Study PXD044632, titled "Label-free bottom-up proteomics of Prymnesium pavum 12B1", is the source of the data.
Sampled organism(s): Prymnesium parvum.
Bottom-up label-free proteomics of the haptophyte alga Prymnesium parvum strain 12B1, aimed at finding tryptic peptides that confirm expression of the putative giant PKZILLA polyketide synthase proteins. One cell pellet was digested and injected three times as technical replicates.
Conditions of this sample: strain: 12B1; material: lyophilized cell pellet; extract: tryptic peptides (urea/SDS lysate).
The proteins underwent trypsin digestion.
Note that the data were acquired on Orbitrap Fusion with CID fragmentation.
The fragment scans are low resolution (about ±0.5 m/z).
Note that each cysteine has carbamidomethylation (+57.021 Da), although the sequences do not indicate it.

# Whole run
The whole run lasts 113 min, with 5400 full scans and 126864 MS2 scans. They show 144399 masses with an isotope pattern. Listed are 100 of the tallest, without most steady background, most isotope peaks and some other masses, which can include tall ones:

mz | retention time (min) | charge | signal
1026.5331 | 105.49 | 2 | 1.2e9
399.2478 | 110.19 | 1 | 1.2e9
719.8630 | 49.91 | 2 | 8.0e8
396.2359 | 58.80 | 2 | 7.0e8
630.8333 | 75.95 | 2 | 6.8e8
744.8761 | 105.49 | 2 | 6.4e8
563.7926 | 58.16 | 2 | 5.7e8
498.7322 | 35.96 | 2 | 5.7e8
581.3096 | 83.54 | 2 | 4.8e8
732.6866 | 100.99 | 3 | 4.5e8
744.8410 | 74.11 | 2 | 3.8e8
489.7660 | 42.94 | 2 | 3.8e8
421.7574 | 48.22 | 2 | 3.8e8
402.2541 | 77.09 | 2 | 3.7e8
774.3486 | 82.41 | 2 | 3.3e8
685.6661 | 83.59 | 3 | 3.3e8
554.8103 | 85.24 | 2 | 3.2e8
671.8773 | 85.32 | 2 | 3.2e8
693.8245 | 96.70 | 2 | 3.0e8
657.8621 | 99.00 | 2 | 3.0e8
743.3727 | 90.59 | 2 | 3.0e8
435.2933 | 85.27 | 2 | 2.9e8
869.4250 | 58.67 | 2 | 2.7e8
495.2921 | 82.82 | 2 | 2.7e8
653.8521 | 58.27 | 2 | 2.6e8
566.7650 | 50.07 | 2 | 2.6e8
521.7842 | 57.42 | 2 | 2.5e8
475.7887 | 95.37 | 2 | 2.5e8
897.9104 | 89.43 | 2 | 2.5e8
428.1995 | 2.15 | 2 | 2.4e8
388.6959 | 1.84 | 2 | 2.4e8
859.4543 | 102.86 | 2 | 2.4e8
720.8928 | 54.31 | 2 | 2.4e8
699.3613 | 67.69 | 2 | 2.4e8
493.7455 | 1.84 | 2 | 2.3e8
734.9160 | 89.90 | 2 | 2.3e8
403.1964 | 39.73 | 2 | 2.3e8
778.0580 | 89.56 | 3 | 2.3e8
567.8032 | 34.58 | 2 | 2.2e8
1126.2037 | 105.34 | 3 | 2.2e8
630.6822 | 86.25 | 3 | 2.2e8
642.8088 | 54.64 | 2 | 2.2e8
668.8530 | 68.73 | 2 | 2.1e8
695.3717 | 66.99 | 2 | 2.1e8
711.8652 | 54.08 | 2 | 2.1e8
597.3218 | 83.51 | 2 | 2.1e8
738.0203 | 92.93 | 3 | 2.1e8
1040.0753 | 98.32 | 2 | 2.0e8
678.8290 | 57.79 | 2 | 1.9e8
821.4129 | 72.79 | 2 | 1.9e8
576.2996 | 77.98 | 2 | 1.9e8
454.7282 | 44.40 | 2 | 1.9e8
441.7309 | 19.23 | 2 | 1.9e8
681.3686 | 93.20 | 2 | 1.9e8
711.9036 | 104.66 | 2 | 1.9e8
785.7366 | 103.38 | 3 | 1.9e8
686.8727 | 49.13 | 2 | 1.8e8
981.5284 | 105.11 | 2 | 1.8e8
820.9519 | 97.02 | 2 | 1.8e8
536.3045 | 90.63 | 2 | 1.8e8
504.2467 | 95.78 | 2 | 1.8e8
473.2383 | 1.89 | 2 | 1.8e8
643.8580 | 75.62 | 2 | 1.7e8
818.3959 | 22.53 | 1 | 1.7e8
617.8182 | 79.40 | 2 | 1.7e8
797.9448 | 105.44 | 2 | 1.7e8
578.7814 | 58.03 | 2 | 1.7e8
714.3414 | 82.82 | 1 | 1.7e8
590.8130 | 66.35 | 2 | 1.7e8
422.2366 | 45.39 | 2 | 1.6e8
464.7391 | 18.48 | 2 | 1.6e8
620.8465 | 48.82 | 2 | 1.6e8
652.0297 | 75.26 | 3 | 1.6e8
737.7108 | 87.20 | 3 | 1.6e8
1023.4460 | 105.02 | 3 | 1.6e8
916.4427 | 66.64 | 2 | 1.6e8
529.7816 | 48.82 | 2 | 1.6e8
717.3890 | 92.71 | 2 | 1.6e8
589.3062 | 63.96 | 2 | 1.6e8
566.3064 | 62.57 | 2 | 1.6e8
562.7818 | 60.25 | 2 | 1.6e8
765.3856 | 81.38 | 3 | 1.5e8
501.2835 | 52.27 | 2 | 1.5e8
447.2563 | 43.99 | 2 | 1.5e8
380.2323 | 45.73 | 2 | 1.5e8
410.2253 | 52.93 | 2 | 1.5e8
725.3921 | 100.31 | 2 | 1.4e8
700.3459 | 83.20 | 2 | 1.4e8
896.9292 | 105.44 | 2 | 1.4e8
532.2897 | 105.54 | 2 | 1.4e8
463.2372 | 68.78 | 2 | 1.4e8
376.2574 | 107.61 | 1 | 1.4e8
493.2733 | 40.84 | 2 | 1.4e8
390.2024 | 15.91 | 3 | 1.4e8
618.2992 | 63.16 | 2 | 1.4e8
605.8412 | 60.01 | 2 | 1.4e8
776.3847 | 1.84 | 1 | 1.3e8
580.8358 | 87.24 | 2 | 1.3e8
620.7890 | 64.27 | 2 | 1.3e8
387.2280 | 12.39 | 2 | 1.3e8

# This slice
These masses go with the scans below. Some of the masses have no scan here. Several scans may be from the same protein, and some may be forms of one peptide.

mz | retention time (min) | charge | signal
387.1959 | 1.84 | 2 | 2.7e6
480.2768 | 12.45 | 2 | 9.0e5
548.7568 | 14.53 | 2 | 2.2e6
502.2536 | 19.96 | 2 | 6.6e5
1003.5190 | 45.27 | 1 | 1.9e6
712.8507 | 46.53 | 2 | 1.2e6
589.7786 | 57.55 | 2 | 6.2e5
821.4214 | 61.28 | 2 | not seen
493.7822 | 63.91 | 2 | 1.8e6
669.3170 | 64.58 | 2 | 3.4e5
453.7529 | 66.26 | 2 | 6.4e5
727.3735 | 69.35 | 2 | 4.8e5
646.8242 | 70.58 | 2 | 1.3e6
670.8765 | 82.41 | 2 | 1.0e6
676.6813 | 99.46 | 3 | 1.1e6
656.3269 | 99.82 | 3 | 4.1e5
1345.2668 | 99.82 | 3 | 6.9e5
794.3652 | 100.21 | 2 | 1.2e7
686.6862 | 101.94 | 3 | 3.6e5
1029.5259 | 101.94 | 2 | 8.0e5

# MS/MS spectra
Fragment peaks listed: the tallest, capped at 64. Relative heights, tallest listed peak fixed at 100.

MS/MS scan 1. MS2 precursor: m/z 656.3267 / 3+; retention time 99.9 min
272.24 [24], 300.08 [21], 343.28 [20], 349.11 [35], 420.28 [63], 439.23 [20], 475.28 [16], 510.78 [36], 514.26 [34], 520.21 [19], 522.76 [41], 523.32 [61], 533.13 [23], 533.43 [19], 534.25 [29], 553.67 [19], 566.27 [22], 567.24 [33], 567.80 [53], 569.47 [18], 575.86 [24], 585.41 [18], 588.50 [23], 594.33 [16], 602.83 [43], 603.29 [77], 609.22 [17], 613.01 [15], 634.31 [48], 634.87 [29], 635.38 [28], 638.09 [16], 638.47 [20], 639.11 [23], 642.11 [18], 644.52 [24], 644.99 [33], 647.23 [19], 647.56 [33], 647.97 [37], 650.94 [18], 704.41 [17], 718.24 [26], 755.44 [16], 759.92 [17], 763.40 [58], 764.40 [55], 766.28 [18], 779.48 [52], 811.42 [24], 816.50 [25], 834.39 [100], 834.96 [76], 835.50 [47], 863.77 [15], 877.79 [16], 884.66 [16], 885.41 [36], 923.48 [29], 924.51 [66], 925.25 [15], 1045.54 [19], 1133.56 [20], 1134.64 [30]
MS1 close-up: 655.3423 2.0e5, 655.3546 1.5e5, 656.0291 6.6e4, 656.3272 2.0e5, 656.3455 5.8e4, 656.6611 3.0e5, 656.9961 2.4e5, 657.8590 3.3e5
Fragment assignments: [(349.11, "y3 +MAK"), (420.28, "y4 +A"), (533.43, "y5 +L"), (634.31, "y6 +T"), (763.40, "y7 +E"), (522.76, "y10(2+) +PLA"), (588.50, "y11(2+) +M"), (300.08, "b2 +WI"), (566.27, "b4 +EH"), (923.48, "b7 +PEM"), (510.78, "b8(2+) +P"), (1133.56, "b9 +L"), (567.24, "b9(2+)"), (603.29, "b10(2+) +A"), (272.24, "a2"), (834.39, "y8 or y15(2+)")]
What it could be:
1. WIEHPEMPLAETLAMAK	99%
Protein: D-xylose 1-dehydrogenase (NADP(+), D-xylono-1,5-lactone-forming) (AB1Y20_015393, A0AB34K0R3)

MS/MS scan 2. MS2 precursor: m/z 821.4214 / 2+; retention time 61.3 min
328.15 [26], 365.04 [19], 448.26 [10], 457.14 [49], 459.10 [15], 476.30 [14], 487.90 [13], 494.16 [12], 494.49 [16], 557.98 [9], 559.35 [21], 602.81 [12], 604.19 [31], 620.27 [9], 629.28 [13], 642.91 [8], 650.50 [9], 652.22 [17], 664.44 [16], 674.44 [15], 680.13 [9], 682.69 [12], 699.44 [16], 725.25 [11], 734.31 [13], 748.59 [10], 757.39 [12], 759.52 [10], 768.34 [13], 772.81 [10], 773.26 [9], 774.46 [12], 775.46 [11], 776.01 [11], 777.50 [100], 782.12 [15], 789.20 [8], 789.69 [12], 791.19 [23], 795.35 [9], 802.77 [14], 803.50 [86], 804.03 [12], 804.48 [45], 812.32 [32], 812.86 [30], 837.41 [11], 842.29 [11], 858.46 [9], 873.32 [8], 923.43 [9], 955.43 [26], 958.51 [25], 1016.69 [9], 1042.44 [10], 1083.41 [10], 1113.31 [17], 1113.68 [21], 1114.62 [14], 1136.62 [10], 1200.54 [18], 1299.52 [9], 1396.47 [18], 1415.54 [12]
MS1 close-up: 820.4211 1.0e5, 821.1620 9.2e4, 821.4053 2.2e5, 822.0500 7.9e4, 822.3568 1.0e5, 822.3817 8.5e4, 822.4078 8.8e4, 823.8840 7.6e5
Fragment assignments: [(559.35, "y5"), (674.44, "y6 +D"), (955.43, "y9 +SHG"), (1042.44, "y10 +S"), (1113.68, "y11 +A"), (774.46, "b8"), (1083.41, "b11 +HGD"), (1396.47, "b14 +ALE"), (757.39, "b8-NH3"), (1136.62, "b12-H2O"), (812.32, "precursor-H2O(2+)"), (1114.62, "y11 iso1")]
What it could be:
1. SSLLQASSHGDALEVK	99%
Protein: PDZ domain-containing protein (AB1Y20_016104, A0AB34K2N4)

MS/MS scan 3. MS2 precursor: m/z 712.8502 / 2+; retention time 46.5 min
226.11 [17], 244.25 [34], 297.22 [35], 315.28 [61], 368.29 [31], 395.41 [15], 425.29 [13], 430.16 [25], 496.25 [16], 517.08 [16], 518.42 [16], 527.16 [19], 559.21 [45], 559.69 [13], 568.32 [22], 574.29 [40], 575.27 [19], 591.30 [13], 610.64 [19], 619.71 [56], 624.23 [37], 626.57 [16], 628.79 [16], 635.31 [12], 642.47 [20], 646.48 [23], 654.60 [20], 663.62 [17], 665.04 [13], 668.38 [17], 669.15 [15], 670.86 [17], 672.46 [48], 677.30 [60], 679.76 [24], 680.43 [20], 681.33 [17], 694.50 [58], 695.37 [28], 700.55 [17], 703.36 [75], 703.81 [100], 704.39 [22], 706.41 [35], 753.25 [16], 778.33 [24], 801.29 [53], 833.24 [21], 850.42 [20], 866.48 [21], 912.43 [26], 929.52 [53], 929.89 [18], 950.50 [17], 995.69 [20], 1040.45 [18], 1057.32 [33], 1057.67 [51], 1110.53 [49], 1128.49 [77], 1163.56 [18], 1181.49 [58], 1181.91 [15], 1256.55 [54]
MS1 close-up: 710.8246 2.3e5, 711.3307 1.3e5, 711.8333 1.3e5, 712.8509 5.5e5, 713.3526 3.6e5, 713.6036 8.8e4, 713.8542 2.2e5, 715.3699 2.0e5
Fragment assignments: [(244.25, "y2 +PK"), (315.28, "y3 +A"), (430.16, "y4 +D"), (559.21, "y5 +E"), (672.46, "y6 +L"), (801.29, "y7 +E"), (929.52, "y8 +Q"), (1057.67, "y9 +Q"), (1128.49, "y10 +A"), (1256.55, "y11 +Q"), (628.79, "y11(2+)"), (677.30, "y12(2+) +P"), (297.22, "b3 +APQ"), (368.29, "b4 +A"), (496.25, "b5 +Q"), (624.23, "b6 +Q"), (753.25, "b7 +E"), (866.48, "b8 +L"), (1110.53, "b10 +ED"), (1181.49, "b11 +A"), (226.11, "y2-H2O"), (912.43, "y8-NH3"), (1040.45, "y9-NH3"), (1163.56, "b11-H2O"), (703.81, "precursor-H2O(2+)")]
What it could be:
1. APQAQQELEDAPK	99%
Protein: Major facilitator superfamily (MFS) profile domain-containing protein (AB1Y20_006015, A0AB34J220)

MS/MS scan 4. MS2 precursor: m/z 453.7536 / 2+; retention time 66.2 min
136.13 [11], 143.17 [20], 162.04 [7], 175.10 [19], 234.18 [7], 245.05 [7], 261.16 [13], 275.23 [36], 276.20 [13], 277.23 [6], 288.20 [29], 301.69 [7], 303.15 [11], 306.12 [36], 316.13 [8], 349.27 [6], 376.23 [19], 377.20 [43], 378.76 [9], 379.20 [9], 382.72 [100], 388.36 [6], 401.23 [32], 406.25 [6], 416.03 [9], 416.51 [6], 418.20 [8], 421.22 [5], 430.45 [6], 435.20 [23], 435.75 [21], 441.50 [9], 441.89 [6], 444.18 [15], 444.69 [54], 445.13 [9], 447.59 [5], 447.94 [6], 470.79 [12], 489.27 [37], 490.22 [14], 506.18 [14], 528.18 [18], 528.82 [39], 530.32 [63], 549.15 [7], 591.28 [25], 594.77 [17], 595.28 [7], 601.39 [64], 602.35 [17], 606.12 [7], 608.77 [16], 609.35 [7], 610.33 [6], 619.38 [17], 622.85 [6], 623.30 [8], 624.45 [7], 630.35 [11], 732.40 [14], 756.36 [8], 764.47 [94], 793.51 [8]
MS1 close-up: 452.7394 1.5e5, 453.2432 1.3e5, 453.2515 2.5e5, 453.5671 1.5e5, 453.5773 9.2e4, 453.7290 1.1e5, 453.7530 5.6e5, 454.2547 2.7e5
Fragment assignments: [(175.10, "y1 +R"), (288.20, "y2 +L"), (401.23, "y3 +L"), (530.32, "y4 +E"), (601.39, "y5 +A"), (764.47, "y6 +Y"), (382.72, "y6(2+)"), (418.20, "y7(2+) +A"), (143.17, "b2 +AA"), (306.12, "b3 +Y"), (377.20, "b4 +A"), (506.18, "b5 +E"), (619.38, "b6 +L"), (732.40, "b7 +L"), (349.27, "a4"), (591.28, "a6"), (444.69, "precursor-H2O(2+)"), (136.13, "imm Y"), (602.35, "y5 iso1")]
What it could be:
1. AAYAELLR	99%
Protein: Suppressor of forked domain-containing protein (AB1Y20_002334, A0AB34JAS5)

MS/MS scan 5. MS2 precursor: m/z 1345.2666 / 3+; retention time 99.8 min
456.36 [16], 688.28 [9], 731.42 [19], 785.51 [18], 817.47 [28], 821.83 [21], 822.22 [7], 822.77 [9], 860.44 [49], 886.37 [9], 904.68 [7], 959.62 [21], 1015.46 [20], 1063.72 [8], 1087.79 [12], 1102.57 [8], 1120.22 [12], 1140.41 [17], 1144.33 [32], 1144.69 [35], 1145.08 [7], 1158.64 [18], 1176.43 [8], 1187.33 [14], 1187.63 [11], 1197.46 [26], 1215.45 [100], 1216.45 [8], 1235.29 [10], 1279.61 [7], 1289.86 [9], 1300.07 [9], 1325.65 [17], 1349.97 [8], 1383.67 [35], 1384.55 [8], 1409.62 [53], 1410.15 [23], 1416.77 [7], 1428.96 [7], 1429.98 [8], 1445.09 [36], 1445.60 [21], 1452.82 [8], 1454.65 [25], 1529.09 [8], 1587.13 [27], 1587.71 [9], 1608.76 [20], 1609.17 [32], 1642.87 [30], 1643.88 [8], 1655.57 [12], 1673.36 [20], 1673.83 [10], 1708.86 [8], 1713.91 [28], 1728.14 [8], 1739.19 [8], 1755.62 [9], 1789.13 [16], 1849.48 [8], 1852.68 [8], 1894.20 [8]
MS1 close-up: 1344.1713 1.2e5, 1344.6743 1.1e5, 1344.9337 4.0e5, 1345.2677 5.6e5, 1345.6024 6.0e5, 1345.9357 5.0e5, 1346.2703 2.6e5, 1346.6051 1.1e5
Fragment assignments: none made
What it could be: unknown

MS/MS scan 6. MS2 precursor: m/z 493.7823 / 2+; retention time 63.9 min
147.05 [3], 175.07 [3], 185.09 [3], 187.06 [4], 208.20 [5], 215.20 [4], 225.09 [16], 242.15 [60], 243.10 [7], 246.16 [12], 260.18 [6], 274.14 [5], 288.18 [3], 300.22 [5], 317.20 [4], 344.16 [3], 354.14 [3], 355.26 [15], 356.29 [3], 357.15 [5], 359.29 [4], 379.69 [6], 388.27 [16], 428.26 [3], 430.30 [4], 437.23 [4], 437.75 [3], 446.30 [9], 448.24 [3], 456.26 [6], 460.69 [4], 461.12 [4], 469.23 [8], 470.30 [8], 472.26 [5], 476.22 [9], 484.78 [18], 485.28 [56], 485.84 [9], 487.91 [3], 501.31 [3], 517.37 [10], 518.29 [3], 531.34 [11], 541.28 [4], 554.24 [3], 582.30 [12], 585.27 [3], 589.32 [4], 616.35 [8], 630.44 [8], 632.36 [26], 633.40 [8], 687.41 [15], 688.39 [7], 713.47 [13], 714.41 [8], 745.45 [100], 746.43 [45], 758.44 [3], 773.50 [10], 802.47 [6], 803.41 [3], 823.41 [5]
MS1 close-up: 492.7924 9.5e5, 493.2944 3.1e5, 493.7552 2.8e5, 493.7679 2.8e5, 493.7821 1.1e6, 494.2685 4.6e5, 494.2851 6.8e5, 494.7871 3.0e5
Fragment assignments: [(175.07, "y1 +R"), (288.18, "y2 +I"), (359.29, "y3 +A"), (446.30, "y4 +S"), (517.37, "y5 +A"), (632.36, "y6 +D"), (745.45, "y7 +L"), (242.15, "b2 +LQ"), (355.26, "b3 +L"), (470.30, "b4 +D"), (541.28, "b5 +A"), (225.09, "b2-NH3"), (484.78, "precursor-H2O(2+)"), (356.29, "b3 iso1"), (518.29, "y5 iso1"), (633.40, "y6 iso1"), (746.43, "y7 iso1")]
What it could be:
1. LQLDASAIR	99%
Protein: UDP-glucose:glycoprotein glucosyltransferase (AB1Y20_009863, A0AB34K764)

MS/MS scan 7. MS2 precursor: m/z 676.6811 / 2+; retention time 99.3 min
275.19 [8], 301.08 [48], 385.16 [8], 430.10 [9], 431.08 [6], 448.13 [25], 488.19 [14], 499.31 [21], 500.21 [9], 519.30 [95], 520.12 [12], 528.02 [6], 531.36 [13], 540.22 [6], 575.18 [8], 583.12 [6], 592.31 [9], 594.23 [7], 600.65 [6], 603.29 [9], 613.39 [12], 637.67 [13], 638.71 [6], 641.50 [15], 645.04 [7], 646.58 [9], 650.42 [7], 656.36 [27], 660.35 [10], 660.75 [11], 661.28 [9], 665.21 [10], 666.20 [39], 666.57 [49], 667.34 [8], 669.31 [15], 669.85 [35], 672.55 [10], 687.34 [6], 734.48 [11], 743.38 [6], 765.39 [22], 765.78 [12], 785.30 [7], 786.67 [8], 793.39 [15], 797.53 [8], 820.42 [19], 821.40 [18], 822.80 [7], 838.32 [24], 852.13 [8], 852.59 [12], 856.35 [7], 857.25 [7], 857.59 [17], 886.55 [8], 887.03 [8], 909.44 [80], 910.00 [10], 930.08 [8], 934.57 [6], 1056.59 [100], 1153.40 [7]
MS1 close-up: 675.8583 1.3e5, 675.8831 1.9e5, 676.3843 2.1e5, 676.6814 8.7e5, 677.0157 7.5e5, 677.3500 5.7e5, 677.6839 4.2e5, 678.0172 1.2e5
Fragment assignments: none made
What it could be: no reliable match

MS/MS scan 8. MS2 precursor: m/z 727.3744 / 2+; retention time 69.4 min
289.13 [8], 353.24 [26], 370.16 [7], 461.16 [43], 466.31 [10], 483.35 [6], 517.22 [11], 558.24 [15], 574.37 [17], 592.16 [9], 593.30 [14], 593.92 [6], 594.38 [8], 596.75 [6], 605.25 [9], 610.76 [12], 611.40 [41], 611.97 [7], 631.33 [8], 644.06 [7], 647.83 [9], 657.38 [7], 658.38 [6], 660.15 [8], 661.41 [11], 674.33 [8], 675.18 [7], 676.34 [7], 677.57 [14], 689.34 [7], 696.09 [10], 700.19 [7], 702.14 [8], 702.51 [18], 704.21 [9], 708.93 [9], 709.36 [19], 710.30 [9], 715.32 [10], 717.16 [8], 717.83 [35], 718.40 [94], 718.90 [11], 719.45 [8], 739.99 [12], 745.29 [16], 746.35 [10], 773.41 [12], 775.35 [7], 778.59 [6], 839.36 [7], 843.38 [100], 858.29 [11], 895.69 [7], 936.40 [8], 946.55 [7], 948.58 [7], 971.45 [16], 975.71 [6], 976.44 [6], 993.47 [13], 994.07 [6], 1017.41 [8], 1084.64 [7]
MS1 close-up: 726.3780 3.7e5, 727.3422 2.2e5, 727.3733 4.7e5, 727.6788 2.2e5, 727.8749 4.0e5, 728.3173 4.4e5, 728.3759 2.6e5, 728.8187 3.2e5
Fragment assignments: [(461.16, "y4"), (574.37, "y5 +I"), (689.34, "y6 +D"), (746.35, "y7 +G"), (843.38, "y8 +P"), (971.45, "y9 +Q"), (1084.64, "y10 +L"), (370.16, "b3 +QIQ"), (483.35, "b4 +L"), (611.40, "b5 +Q"), (993.47, "b9"), (353.24, "b3-NH3"), (466.31, "b4-NH3"), (593.30, "b5-H2O"), (976.44, "b9-NH3"), (718.40, "precursor-H2O(2+)")]
What it could be:
1. QIQLQPGDIPCGK	99%
Protein: UDP-glucose:glycoprotein glucosyltransferase (AB1Y20_009863, A0AB34K764)

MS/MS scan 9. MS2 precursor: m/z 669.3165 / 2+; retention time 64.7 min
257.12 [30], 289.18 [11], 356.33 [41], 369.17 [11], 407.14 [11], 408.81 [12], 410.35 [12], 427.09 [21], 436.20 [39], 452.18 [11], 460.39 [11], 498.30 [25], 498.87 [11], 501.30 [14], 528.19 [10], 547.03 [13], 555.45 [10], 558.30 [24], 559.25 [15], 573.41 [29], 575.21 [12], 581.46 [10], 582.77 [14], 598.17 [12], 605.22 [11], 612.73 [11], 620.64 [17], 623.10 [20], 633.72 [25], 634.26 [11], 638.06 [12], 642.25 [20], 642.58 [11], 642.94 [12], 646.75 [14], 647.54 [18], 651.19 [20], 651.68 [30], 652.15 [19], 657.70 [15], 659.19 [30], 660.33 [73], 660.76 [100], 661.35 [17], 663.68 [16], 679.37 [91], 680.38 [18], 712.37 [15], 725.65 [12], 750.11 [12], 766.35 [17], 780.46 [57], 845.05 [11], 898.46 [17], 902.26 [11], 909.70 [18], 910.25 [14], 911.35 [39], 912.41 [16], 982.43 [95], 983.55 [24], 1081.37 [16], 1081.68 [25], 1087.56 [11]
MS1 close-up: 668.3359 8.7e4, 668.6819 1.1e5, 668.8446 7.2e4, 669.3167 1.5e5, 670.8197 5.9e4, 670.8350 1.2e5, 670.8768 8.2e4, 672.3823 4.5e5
Fragment assignments: [(679.37, "y5"), (780.46, "y6 +T"), (911.35, "y7 +M"), (982.43, "y8 +A"), (1081.68, "y9 +V"), (257.12, "b3 +NAA"), (356.33, "b4 +V"), (427.09, "b5 +A"), (558.30, "b6 +M"), (659.19, "b7 +T"), (410.35, "b5-NH3"), (642.25, "b7-NH3"), (660.76, "precursor-H2O(2+)"), (680.38, "y5 iso1"), (912.41, "y7 iso1"), (983.55, "y8 iso1")]
What it could be:
1. NAAVAMTPFCQK	99%
Protein: UDP-glucose:glycoprotein glucosyltransferase (AB1Y20_009863, A0AB34K764)

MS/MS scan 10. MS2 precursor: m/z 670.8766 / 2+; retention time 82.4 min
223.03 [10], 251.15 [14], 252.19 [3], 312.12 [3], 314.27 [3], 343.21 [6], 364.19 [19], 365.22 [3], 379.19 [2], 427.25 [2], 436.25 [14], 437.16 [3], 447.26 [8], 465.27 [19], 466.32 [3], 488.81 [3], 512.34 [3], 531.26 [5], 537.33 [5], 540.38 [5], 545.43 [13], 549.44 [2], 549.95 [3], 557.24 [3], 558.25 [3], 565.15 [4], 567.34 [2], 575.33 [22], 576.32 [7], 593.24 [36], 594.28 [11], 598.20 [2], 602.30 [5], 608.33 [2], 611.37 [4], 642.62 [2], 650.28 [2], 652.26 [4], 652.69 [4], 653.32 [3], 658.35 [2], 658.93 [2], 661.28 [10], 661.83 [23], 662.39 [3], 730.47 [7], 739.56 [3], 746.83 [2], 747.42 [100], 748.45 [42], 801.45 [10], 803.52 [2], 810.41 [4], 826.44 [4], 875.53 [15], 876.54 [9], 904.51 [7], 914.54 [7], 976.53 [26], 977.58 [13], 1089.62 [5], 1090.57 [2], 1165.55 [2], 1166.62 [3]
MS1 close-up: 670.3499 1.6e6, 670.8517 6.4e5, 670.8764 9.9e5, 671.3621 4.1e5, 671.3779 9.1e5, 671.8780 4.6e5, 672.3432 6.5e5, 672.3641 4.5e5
Fragment assignments: [(531.26, "y4"), (602.30, "y5 +A"), (730.47, "y6 +Q"), (801.45, "y7 +A"), (914.54, "y8 +L"), (549.95, "y10(2+) +AL"), (314.27, "b3 +LEA"), (427.25, "b4 +L"), (540.38, "b5 +L"), (611.37, "b6 +A"), (739.56, "b7 +Q"), (810.41, "b8 +A"), (1166.62, "b11 +NLE"), (593.24, "b6-H2O"), (512.34, "a5"), (661.83, "precursor-H2O(2+)"), (594.28, "b6-H2O iso1")]
What it could be:
1. LEALLAQANLER	99%
Protein: Suppressor of forked domain-containing protein (AB1Y20_002334, A0AB34JAS5)

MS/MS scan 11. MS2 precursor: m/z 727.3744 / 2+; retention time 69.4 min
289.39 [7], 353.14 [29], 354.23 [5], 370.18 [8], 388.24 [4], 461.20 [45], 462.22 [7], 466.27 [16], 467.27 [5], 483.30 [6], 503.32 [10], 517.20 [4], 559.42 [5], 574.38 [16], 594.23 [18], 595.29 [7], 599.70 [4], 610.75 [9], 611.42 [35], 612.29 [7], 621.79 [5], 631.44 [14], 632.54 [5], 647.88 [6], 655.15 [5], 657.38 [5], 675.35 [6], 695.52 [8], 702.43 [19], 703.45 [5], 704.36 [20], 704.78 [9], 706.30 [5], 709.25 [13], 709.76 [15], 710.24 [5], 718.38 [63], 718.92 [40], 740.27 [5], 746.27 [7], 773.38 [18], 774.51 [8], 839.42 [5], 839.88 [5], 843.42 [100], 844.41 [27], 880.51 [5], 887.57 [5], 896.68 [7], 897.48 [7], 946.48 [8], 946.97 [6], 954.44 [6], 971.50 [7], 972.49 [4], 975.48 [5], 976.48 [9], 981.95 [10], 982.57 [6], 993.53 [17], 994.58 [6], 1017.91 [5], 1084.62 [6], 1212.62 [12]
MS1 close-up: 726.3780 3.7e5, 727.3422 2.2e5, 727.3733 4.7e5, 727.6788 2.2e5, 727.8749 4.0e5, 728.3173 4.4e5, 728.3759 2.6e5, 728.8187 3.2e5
Same precursor as scan 8 and at about the same time. Shared peaks include scan 8's b5, b9, y4, y5, y7, y8, y9 and y10.
Fragment assignments: [(461.20, "y4"), (574.38, "y5 +I"), (746.27, "y7 +GD"), (843.42, "y8 +P"), (971.50, "y9 +Q"), (1084.62, "y10 +L"), (1212.62, "y11 +Q"), (370.18, "b3 +QIQ"), (483.30, "b4 +L"), (611.42, "b5 +Q"), (880.51, "b8 +PGD"), (993.53, "b9 +I"), (954.44, "y9-NH3"), (353.14, "b3-NH3"), (466.27, "b4-NH3"), (594.23, "b5-NH3"), (975.48, "b9-H2O"), (976.48, "b9-NH3"), (718.38, "precursor-H2O(2+)"), (354.23, "b3-NH3 iso1"), (462.22, "y4 iso1"), (467.27, "b4-NH3 iso1"), (595.29, "b5-NH3 iso1"), (612.29, "b5 iso1"), (844.41, "y8 iso1"), (972.49, "y9 iso1"), (994.58, "b9 iso1")]
What it could be:
1. QIQLQPGDIPCGK	99%
Protein: UDP-glucose:glycoprotein glucosyltransferase (AB1Y20_009863, A0AB34K764)

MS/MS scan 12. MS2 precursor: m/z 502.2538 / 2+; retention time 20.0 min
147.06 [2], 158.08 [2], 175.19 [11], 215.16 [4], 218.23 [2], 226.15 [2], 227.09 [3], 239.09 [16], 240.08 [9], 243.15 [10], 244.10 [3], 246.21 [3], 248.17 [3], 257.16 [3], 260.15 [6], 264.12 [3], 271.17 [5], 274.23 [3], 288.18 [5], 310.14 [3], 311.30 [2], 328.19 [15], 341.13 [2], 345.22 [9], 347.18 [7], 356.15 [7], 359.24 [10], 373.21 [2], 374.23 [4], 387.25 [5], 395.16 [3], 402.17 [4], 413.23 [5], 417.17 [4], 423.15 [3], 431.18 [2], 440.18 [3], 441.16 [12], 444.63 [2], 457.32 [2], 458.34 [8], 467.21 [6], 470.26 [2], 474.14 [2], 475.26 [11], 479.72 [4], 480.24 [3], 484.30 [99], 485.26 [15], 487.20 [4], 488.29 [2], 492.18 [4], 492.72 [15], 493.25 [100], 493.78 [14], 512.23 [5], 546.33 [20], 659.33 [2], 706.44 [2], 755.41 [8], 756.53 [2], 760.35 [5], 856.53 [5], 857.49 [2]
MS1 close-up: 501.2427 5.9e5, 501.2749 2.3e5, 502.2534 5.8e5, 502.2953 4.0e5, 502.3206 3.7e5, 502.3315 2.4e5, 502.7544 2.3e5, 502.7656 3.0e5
Fragment assignments: [(147.06, "y1 +K"), (218.23, "y2 +A"), (347.18, "y3 +E"), (475.26, "y4 +Q"), (546.33, "y5 +A"), (659.33, "y6 +L"), (345.22, "b3 +QDT"), (457.32, "y4-H2O"), (226.15, "b2-H2O"), (227.09, "b2-NH3"), (328.19, "b3-NH3"), (440.18, "b4-H2O"), (441.16, "b4-NH3"), (512.23, "b5-NH3"), (493.25, "precursor-H2O(2+)")]
What it could be:
1. QDTLAQEAK	99%
Protein: UDP-glucose:glycoprotein glucosyltransferase (AB1Y20_009863, A0AB34K764)

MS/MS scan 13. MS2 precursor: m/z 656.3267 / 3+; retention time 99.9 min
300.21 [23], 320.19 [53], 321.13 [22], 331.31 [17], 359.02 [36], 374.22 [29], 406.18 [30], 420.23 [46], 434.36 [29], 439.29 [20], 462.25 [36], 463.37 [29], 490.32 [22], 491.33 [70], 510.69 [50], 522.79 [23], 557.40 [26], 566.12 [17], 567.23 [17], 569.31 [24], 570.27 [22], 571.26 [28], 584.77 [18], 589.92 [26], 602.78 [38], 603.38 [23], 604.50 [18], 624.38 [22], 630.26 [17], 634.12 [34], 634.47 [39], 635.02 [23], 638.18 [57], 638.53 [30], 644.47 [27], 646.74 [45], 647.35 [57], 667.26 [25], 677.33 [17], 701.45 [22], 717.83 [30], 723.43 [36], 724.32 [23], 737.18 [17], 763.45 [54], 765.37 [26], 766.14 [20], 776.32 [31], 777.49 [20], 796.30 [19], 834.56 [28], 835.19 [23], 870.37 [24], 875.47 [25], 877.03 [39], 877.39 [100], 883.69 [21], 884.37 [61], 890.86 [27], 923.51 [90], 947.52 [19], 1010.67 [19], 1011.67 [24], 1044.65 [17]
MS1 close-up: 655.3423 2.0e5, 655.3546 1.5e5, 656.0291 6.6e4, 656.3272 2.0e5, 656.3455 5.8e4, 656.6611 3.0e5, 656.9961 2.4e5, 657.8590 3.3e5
The same precursor as scan 1 and at about the same time. Recurring here: that scan's b4, b7, b8(2+), b9(2+), y4, y6, y7 and y10(2+).
Fragment assignments: [(420.23, "y4"), (634.47, "y6 +TL"), (763.45, "y7 +E"), (947.52, "y9 +LA"), (1044.65, "y10 +P"), (522.79, "y10(2+)"), (701.45, "y13(2+) +PEM"), (890.86, "y16(2+) +IEH"), (300.21, "b2 +WI"), (566.12, "b4 +EH"), (923.51, "b7 +PEM"), (462.25, "b7(2+)"), (510.69, "b8(2+) +P"), (567.23, "b9(2+) +L"), (602.78, "b10(2+) +A"), (667.26, "b11(2+) +E"), (717.83, "b12(2+) +T"), (875.47, "b15(2+) +LAM"), (331.31, "y3-H2O"), (834.56, "y8 or y15(2+)")]
What it could be:
1. WIEHPEMPLAETLAMAK	99%
Protein: D-xylose 1-dehydrogenase (NADP(+), D-xylono-1,5-lactone-forming) (AB1Y20_015393, A0AB34K0R3)

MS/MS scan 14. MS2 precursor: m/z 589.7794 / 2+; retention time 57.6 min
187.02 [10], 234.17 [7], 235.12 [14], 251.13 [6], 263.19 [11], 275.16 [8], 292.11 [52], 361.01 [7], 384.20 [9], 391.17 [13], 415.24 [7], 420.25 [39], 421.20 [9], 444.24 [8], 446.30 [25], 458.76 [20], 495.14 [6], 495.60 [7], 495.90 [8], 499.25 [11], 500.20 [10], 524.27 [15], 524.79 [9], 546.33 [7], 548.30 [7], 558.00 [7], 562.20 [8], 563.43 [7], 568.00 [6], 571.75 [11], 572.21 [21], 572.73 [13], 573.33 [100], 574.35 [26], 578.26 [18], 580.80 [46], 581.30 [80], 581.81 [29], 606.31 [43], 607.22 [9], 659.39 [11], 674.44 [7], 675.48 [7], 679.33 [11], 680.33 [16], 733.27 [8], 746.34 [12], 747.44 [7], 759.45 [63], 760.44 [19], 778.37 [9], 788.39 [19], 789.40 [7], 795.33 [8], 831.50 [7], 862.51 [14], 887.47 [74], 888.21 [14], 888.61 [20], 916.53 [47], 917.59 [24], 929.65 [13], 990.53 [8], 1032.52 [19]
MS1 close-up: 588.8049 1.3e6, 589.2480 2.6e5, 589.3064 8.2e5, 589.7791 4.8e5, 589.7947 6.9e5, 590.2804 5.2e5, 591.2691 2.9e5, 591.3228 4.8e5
Fragment assignments: [(573.33, "y5"), (759.45, "y6 +W"), (887.47, "y7 +Q"), (444.24, "y7(2+)"), (292.11, "b2 +YQ"), (420.25, "b3 +Q"), (606.31, "b4 +W"), (275.16, "b2-NH3"), (578.26, "a4"), (580.80, "precursor-H2O(2+)"), (421.20, "b3 iso1"), (574.35, "y5 iso1"), (607.22, "b4 iso1"), (760.44, "y6 iso1")]
What it could be:
1. YQQWPDSVR	98%
Protein: UDP-glucose:glycoprotein glucosyltransferase (AB1Y20_009863, A0AB34K764)

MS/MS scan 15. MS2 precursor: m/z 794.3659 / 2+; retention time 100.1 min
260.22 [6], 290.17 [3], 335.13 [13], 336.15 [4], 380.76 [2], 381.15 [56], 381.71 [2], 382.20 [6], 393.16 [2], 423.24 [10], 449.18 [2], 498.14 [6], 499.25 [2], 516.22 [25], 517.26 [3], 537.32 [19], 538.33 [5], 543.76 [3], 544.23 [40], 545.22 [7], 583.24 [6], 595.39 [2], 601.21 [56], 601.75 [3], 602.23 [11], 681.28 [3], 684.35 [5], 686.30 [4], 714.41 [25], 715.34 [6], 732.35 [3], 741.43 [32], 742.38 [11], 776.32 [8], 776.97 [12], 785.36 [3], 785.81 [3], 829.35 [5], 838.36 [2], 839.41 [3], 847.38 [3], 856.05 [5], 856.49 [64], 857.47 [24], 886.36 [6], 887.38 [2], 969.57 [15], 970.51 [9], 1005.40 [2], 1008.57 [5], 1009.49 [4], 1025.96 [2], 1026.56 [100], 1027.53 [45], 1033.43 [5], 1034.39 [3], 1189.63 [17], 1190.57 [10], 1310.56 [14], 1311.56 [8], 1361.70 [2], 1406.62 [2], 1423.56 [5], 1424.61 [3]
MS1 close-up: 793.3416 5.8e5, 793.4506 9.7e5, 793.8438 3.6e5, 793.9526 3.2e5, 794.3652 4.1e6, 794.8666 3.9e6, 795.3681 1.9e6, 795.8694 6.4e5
Fragment assignments: [(260.22, "y2 +LK"), (423.24, "y3 +Y"), (537.32, "y4 +N"), (684.35, "y5 +F"), (741.43, "y6 +G"), (856.49, "y7 +D"), (969.57, "y8 +L"), (1026.56, "y9 +G"), (1189.63, "y10 +Y"), (1361.70, "y12 +GD"), (681.28, "y12(2+)"), (732.35, "b7"), (847.38, "b8 +D"), (838.36, "y7-H2O"), (839.41, "y7-NH3"), (1008.57, "y9-H2O"), (381.15, "b4-H2O"), (544.23, "b5-H2O"), (601.21, "b6-H2O"), (714.41, "b7-H2O"), (829.35, "b8-H2O"), (886.36, "b9-H2O"), (1033.43, "b10-H2O"), (1310.56, "b12-H2O"), (1423.56, "b13-H2O"), (785.36, "precursor-H2O(2+)"), (538.33, "y4 iso1"), (742.38, "y6 iso1"), (857.47, "y7 iso1"), (970.51, "y8 iso1"), (1027.53, "y9 iso1"), (1034.39, "b10-H2O iso1"), (1190.57, "y10 iso1")]
What it could be:
1. EPGDYGLDGFNYLK	99%
Protein: Major facilitator superfamily (MFS) profile domain-containing protein (AB1Y20_006015, A0AB34J220)

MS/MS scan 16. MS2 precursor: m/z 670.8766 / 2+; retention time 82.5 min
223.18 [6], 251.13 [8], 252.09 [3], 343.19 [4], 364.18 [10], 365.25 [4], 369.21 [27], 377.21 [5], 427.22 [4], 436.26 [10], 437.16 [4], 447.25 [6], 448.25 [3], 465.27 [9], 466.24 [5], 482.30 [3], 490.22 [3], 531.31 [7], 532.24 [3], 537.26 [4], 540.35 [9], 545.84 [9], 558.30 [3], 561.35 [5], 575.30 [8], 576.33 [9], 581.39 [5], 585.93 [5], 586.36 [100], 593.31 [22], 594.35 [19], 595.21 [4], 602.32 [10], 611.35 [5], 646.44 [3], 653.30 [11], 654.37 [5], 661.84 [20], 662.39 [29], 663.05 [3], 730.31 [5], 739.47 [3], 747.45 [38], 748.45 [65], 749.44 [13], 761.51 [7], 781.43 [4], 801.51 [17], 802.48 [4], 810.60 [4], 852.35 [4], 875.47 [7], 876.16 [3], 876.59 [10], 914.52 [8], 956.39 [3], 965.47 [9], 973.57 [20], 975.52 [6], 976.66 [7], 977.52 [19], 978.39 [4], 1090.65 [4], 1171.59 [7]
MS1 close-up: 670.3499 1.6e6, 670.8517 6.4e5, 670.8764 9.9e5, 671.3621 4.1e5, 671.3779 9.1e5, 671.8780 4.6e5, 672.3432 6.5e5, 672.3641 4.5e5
The same precursor as scan 10 and at about the same time. Shared peaks include that scan's b6, b7, b8, y4, y5, y6, y7 and y8.
Fragment assignments: [(531.31, "y4"), (602.32, "y5 +A"), (730.31, "y6 +Q"), (801.51, "y7 +A"), (914.52, "y8 +L"), (427.22, "b4"), (540.35, "b5 +L"), (611.35, "b6 +A"), (739.47, "b7 +Q"), (810.60, "b8 +A"), (593.31, "b6-H2O"), (661.84, "precursor-H2O(2+)"), (532.24, "y4 iso1"), (802.48, "y7 iso1")]
What it could be:
1. LEALLAQANLER	90%
Protein: Suppressor of forked domain-containing protein (AB1Y20_002334, A0AB34JAS5)

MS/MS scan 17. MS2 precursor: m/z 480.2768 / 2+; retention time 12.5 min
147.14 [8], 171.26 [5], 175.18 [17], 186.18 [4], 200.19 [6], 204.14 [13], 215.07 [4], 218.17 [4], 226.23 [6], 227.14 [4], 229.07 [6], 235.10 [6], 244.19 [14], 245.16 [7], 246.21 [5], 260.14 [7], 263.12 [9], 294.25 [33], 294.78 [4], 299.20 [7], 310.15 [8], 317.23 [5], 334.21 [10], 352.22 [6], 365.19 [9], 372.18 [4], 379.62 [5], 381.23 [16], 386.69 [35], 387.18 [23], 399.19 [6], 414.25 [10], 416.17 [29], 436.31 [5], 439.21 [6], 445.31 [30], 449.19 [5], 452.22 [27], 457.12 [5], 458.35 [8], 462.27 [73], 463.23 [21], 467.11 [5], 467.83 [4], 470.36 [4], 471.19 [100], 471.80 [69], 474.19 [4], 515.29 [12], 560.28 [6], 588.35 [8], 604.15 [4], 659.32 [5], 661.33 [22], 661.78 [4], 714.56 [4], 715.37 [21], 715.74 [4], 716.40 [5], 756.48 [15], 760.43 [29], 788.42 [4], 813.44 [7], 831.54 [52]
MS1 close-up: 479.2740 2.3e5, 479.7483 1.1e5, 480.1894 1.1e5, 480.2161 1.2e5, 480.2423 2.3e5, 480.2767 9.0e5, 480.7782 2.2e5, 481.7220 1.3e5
Fragment assignments: [(147.14, "y1 +K"), (204.14, "y2 +G"), (317.23, "y3 +I"), (445.31, "y5 +GA"), (560.28, "y6 +D"), (661.33, "y7 +T"), (760.43, "y8 +V"), (831.54, "y9 +A"), (416.17, "y9(2+)"), (200.19, "b2 +KA"), (515.29, "b5 +VTD"), (756.48, "b8 +GAI"), (186.18, "y2-H2O"), (471.19, "precursor-H2O(2+)")]
What it could be:
1. KAVTDGAIGK	99%
Protein: D-xylose 1-dehydrogenase (NADP(+), D-xylono-1,5-lactone-forming) (AB1Y20_015393, A0AB34K0R3)

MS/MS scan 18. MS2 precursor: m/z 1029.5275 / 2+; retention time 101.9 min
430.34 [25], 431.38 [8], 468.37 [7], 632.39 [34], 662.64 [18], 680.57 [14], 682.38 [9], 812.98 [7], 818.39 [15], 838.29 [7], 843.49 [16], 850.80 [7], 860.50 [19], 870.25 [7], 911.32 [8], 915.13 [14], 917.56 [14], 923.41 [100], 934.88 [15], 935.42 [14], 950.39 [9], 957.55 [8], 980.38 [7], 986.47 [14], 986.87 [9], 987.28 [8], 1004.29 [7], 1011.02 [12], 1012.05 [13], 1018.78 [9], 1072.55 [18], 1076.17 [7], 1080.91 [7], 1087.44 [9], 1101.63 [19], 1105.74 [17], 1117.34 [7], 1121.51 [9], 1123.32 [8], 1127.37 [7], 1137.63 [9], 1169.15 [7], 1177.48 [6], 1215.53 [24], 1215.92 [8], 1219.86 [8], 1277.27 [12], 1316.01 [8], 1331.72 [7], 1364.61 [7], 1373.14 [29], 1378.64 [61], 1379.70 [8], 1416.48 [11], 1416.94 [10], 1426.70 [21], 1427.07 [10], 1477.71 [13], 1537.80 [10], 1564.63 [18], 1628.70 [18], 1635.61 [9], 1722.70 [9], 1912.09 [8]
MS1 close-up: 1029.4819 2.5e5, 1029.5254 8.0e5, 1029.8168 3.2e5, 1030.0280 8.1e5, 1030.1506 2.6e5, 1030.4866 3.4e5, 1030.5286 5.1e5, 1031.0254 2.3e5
Fragment assignments: [(430.34, "y4"), (632.39, "y6 +SD"), (818.39, "y7 +W"), (986.47, "y9 +PA"), (1101.63, "y10 +D"), (1215.53, "y11 +N"), (1378.64, "y12 +Y"), (1477.71, "y13 +V"), (1564.63, "y14 +S"), (1635.61, "y15 +A"), (923.41, "y17(2+) +PL"), (843.49, "b8"), (957.55, "b9 +N"), (1072.55, "b10 +D"), (1426.70, "b13 +PAW"), (1628.70, "b15 +SD"), (431.38, "y4 iso1"), (1379.70, "y12 iso1")]
What it could be:
1. LVPLASVYNDPAWSDPSVK	99%
Protein: UDP-glucose:glycoprotein glucosyltransferase (AB1Y20_009863, A0AB34K764)

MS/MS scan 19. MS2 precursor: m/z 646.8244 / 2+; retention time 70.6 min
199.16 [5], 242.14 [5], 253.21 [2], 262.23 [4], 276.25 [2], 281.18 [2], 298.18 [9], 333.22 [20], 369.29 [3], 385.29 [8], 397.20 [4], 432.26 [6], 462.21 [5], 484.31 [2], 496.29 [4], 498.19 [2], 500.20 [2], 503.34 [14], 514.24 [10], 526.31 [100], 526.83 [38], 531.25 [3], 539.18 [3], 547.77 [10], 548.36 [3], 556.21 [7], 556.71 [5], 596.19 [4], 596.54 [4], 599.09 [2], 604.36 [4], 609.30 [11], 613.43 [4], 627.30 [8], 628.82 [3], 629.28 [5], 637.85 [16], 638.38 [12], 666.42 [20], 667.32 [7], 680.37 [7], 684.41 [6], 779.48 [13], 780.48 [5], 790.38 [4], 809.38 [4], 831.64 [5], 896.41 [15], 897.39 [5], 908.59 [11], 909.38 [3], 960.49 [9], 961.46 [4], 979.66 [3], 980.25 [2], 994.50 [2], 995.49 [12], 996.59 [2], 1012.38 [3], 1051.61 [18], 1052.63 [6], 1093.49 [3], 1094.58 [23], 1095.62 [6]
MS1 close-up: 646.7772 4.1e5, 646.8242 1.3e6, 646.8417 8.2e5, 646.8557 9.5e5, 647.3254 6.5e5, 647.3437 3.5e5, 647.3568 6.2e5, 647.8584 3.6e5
Fragment assignments: [(262.23, "y2 +SR"), (333.22, "y3 +A"), (432.26, "y4 +V"), (503.34, "y5 +A"), (666.42, "y6 +Y"), (779.48, "y7 +L"), (908.59, "y8 +E"), (979.66, "y9 +A"), (1094.58, "y10 +D"), (547.77, "y10(2+)"), (199.16, "b2 +TP"), (385.29, "b4 +DA"), (514.24, "b5 +E"), (627.30, "b6 +L"), (790.38, "b7 +Y"), (960.49, "b9 +AV"), (496.29, "b5-H2O"), (609.30, "b6-H2O"), (637.85, "precursor-H2O(2+)"), (667.32, "y6 iso1"), (780.48, "y7 iso1"), (1095.62, "y10 iso1")]
What it could be:
1. TPDAELYAVASR	99%
Protein: D-xylose 1-dehydrogenase (NADP(+), D-xylono-1,5-lactone-forming) (AB1Y20_015393, A0AB34K0R3)

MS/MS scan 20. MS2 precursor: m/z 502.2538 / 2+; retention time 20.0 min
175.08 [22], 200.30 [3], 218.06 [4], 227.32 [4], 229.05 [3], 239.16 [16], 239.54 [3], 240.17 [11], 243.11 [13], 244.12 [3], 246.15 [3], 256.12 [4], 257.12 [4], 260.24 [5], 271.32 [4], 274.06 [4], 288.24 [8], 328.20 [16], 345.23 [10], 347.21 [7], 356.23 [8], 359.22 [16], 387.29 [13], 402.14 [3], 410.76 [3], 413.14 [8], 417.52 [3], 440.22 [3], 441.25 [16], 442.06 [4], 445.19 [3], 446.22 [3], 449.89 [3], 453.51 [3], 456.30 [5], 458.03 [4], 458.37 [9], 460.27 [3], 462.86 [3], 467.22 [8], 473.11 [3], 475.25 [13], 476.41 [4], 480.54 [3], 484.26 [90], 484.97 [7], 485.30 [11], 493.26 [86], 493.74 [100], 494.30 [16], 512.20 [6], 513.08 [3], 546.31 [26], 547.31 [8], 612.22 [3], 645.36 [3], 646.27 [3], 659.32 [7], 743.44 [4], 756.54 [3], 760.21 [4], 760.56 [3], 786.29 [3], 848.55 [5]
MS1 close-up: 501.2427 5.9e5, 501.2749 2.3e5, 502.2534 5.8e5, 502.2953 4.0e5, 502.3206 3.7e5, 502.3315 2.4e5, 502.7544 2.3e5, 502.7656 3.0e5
The same precursor as scan 12 and at about the same time. Shared peaks include scan 12's b3, y3, y4, y5 and y6.
Fragment assignments: [(347.21, "y3 +EAK"), (475.25, "y4 +Q"), (546.31, "y5 +A"), (659.32, "y6 +L"), (244.12, "b2 +QD"), (345.23, "b3 +T"), (458.37, "b4 +L"), (786.29, "b7 +AQE"), (743.44, "y7-NH3"), (328.20, "b3-NH3"), (440.22, "b4-H2O"), (441.25, "b4-NH3"), (512.20, "b5-NH3"), (493.74, "precursor-H2O(2+)"), (442.06, "b4-NH3 iso1"), (476.41, "y4 iso1"), (547.31, "y5 iso1")]
What it could be:
1. QDTLAQEAK	99%
Protein: UDP-glucose:glycoprotein glucosyltransferase (AB1Y20_009863, A0AB34K764)

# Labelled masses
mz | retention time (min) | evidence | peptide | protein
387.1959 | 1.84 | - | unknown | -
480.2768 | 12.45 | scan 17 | KAVTDGAIGK | D-xylose 1-dehydrogenase (NADP(+), D-xylono-1,5-lactone-forming) (A0AB34K0R3)
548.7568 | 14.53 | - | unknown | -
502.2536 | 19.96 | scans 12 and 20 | QDTLAQEAK | UDP-glucose:glycoprotein glucosyltransferase (A0AB34K764)
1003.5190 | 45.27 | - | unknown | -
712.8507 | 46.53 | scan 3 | APQAQQELEDAPK | Major facilitator superfamily (MFS) profile domain-containing protein (A0AB34J220)
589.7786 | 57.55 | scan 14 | YQQWPDSVR | UDP-glucose:glycoprotein glucosyltransferase (A0AB34K764)
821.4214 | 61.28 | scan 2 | SSLLQASSHGDALEVK | PDZ domain-containing protein (A0AB34K2N4)
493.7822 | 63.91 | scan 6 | LQLDASAIR | UDP-glucose:glycoprotein glucosyltransferase (A0AB34K764)
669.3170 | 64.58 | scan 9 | NAAVAMTPFCQK | UDP-glucose:glycoprotein glucosyltransferase (A0AB34K764)
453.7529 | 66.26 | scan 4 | AAYAELLR | Suppressor of forked domain-containing protein (A0AB34JAS5)
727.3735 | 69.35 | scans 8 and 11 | QIQLQPGDIPCGK | UDP-glucose:glycoprotein glucosyltransferase (A0AB34K764)
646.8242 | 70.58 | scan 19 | TPDAELYAVASR | D-xylose 1-dehydrogenase (NADP(+), D-xylono-1,5-lactone-forming) (A0AB34K0R3)
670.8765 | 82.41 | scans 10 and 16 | LEALLAQANLER | Suppressor of forked domain-containing protein (A0AB34JAS5)
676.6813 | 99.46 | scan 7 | unknown | -
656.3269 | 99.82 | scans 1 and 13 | WIEHPEMPLAETLAMAK | D-xylose 1-dehydrogenase (NADP(+), D-xylono-1,5-lactone-forming) (A0AB34K0R3)
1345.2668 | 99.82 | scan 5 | unknown | -
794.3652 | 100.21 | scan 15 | EPGDYGLDGFNYLK | Major facilitator superfamily (MFS) profile domain-containing protein (A0AB34J220)
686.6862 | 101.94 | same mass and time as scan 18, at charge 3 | LVPLASVYNDPAWSDPSVK | UDP-glucose:glycoprotein glucosyltransferase (A0AB34K764)
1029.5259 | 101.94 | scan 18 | LVPLASVYNDPAWSDPSVK | UDP-glucose:glycoprotein glucosyltransferase (A0AB34K764)

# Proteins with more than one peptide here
- Scans 1, 13, 17 and 19: 3 peptides of D-xylose 1-dehydrogenase (NADP(+), D-xylono-1,5-lactone-forming) (AB1Y20_015393, A0AB34K0R3). These scans cover residues 23-34, 134-143 and 316-332 of its 350 residues.
- Scans 3 and 15: 2 peptides of Major facilitator superfamily (MFS) profile domain-containing protein (AB1Y20_006015, A0AB34J220). These scans cover residues 172-184 and 467-480 of its 522 residues.
- Scans 4, 10 and 16: 2 peptides of Suppressor of forked domain-containing protein (AB1Y20_002334, A0AB34JAS5). These scans cover residues 24-31 and 343-354 of its 595 residues.
- Scans 6, 8, 9, 11, 12, 14, 18 and 20: 6 peptides of UDP-glucose:glycoprotein glucosyltransferase (AB1Y20_009863, A0AB34K764). These scans cover residues 115-123, 413-421, 454-462, 543-561, 1023-1035 and 1467-1478 of its 1636 residues.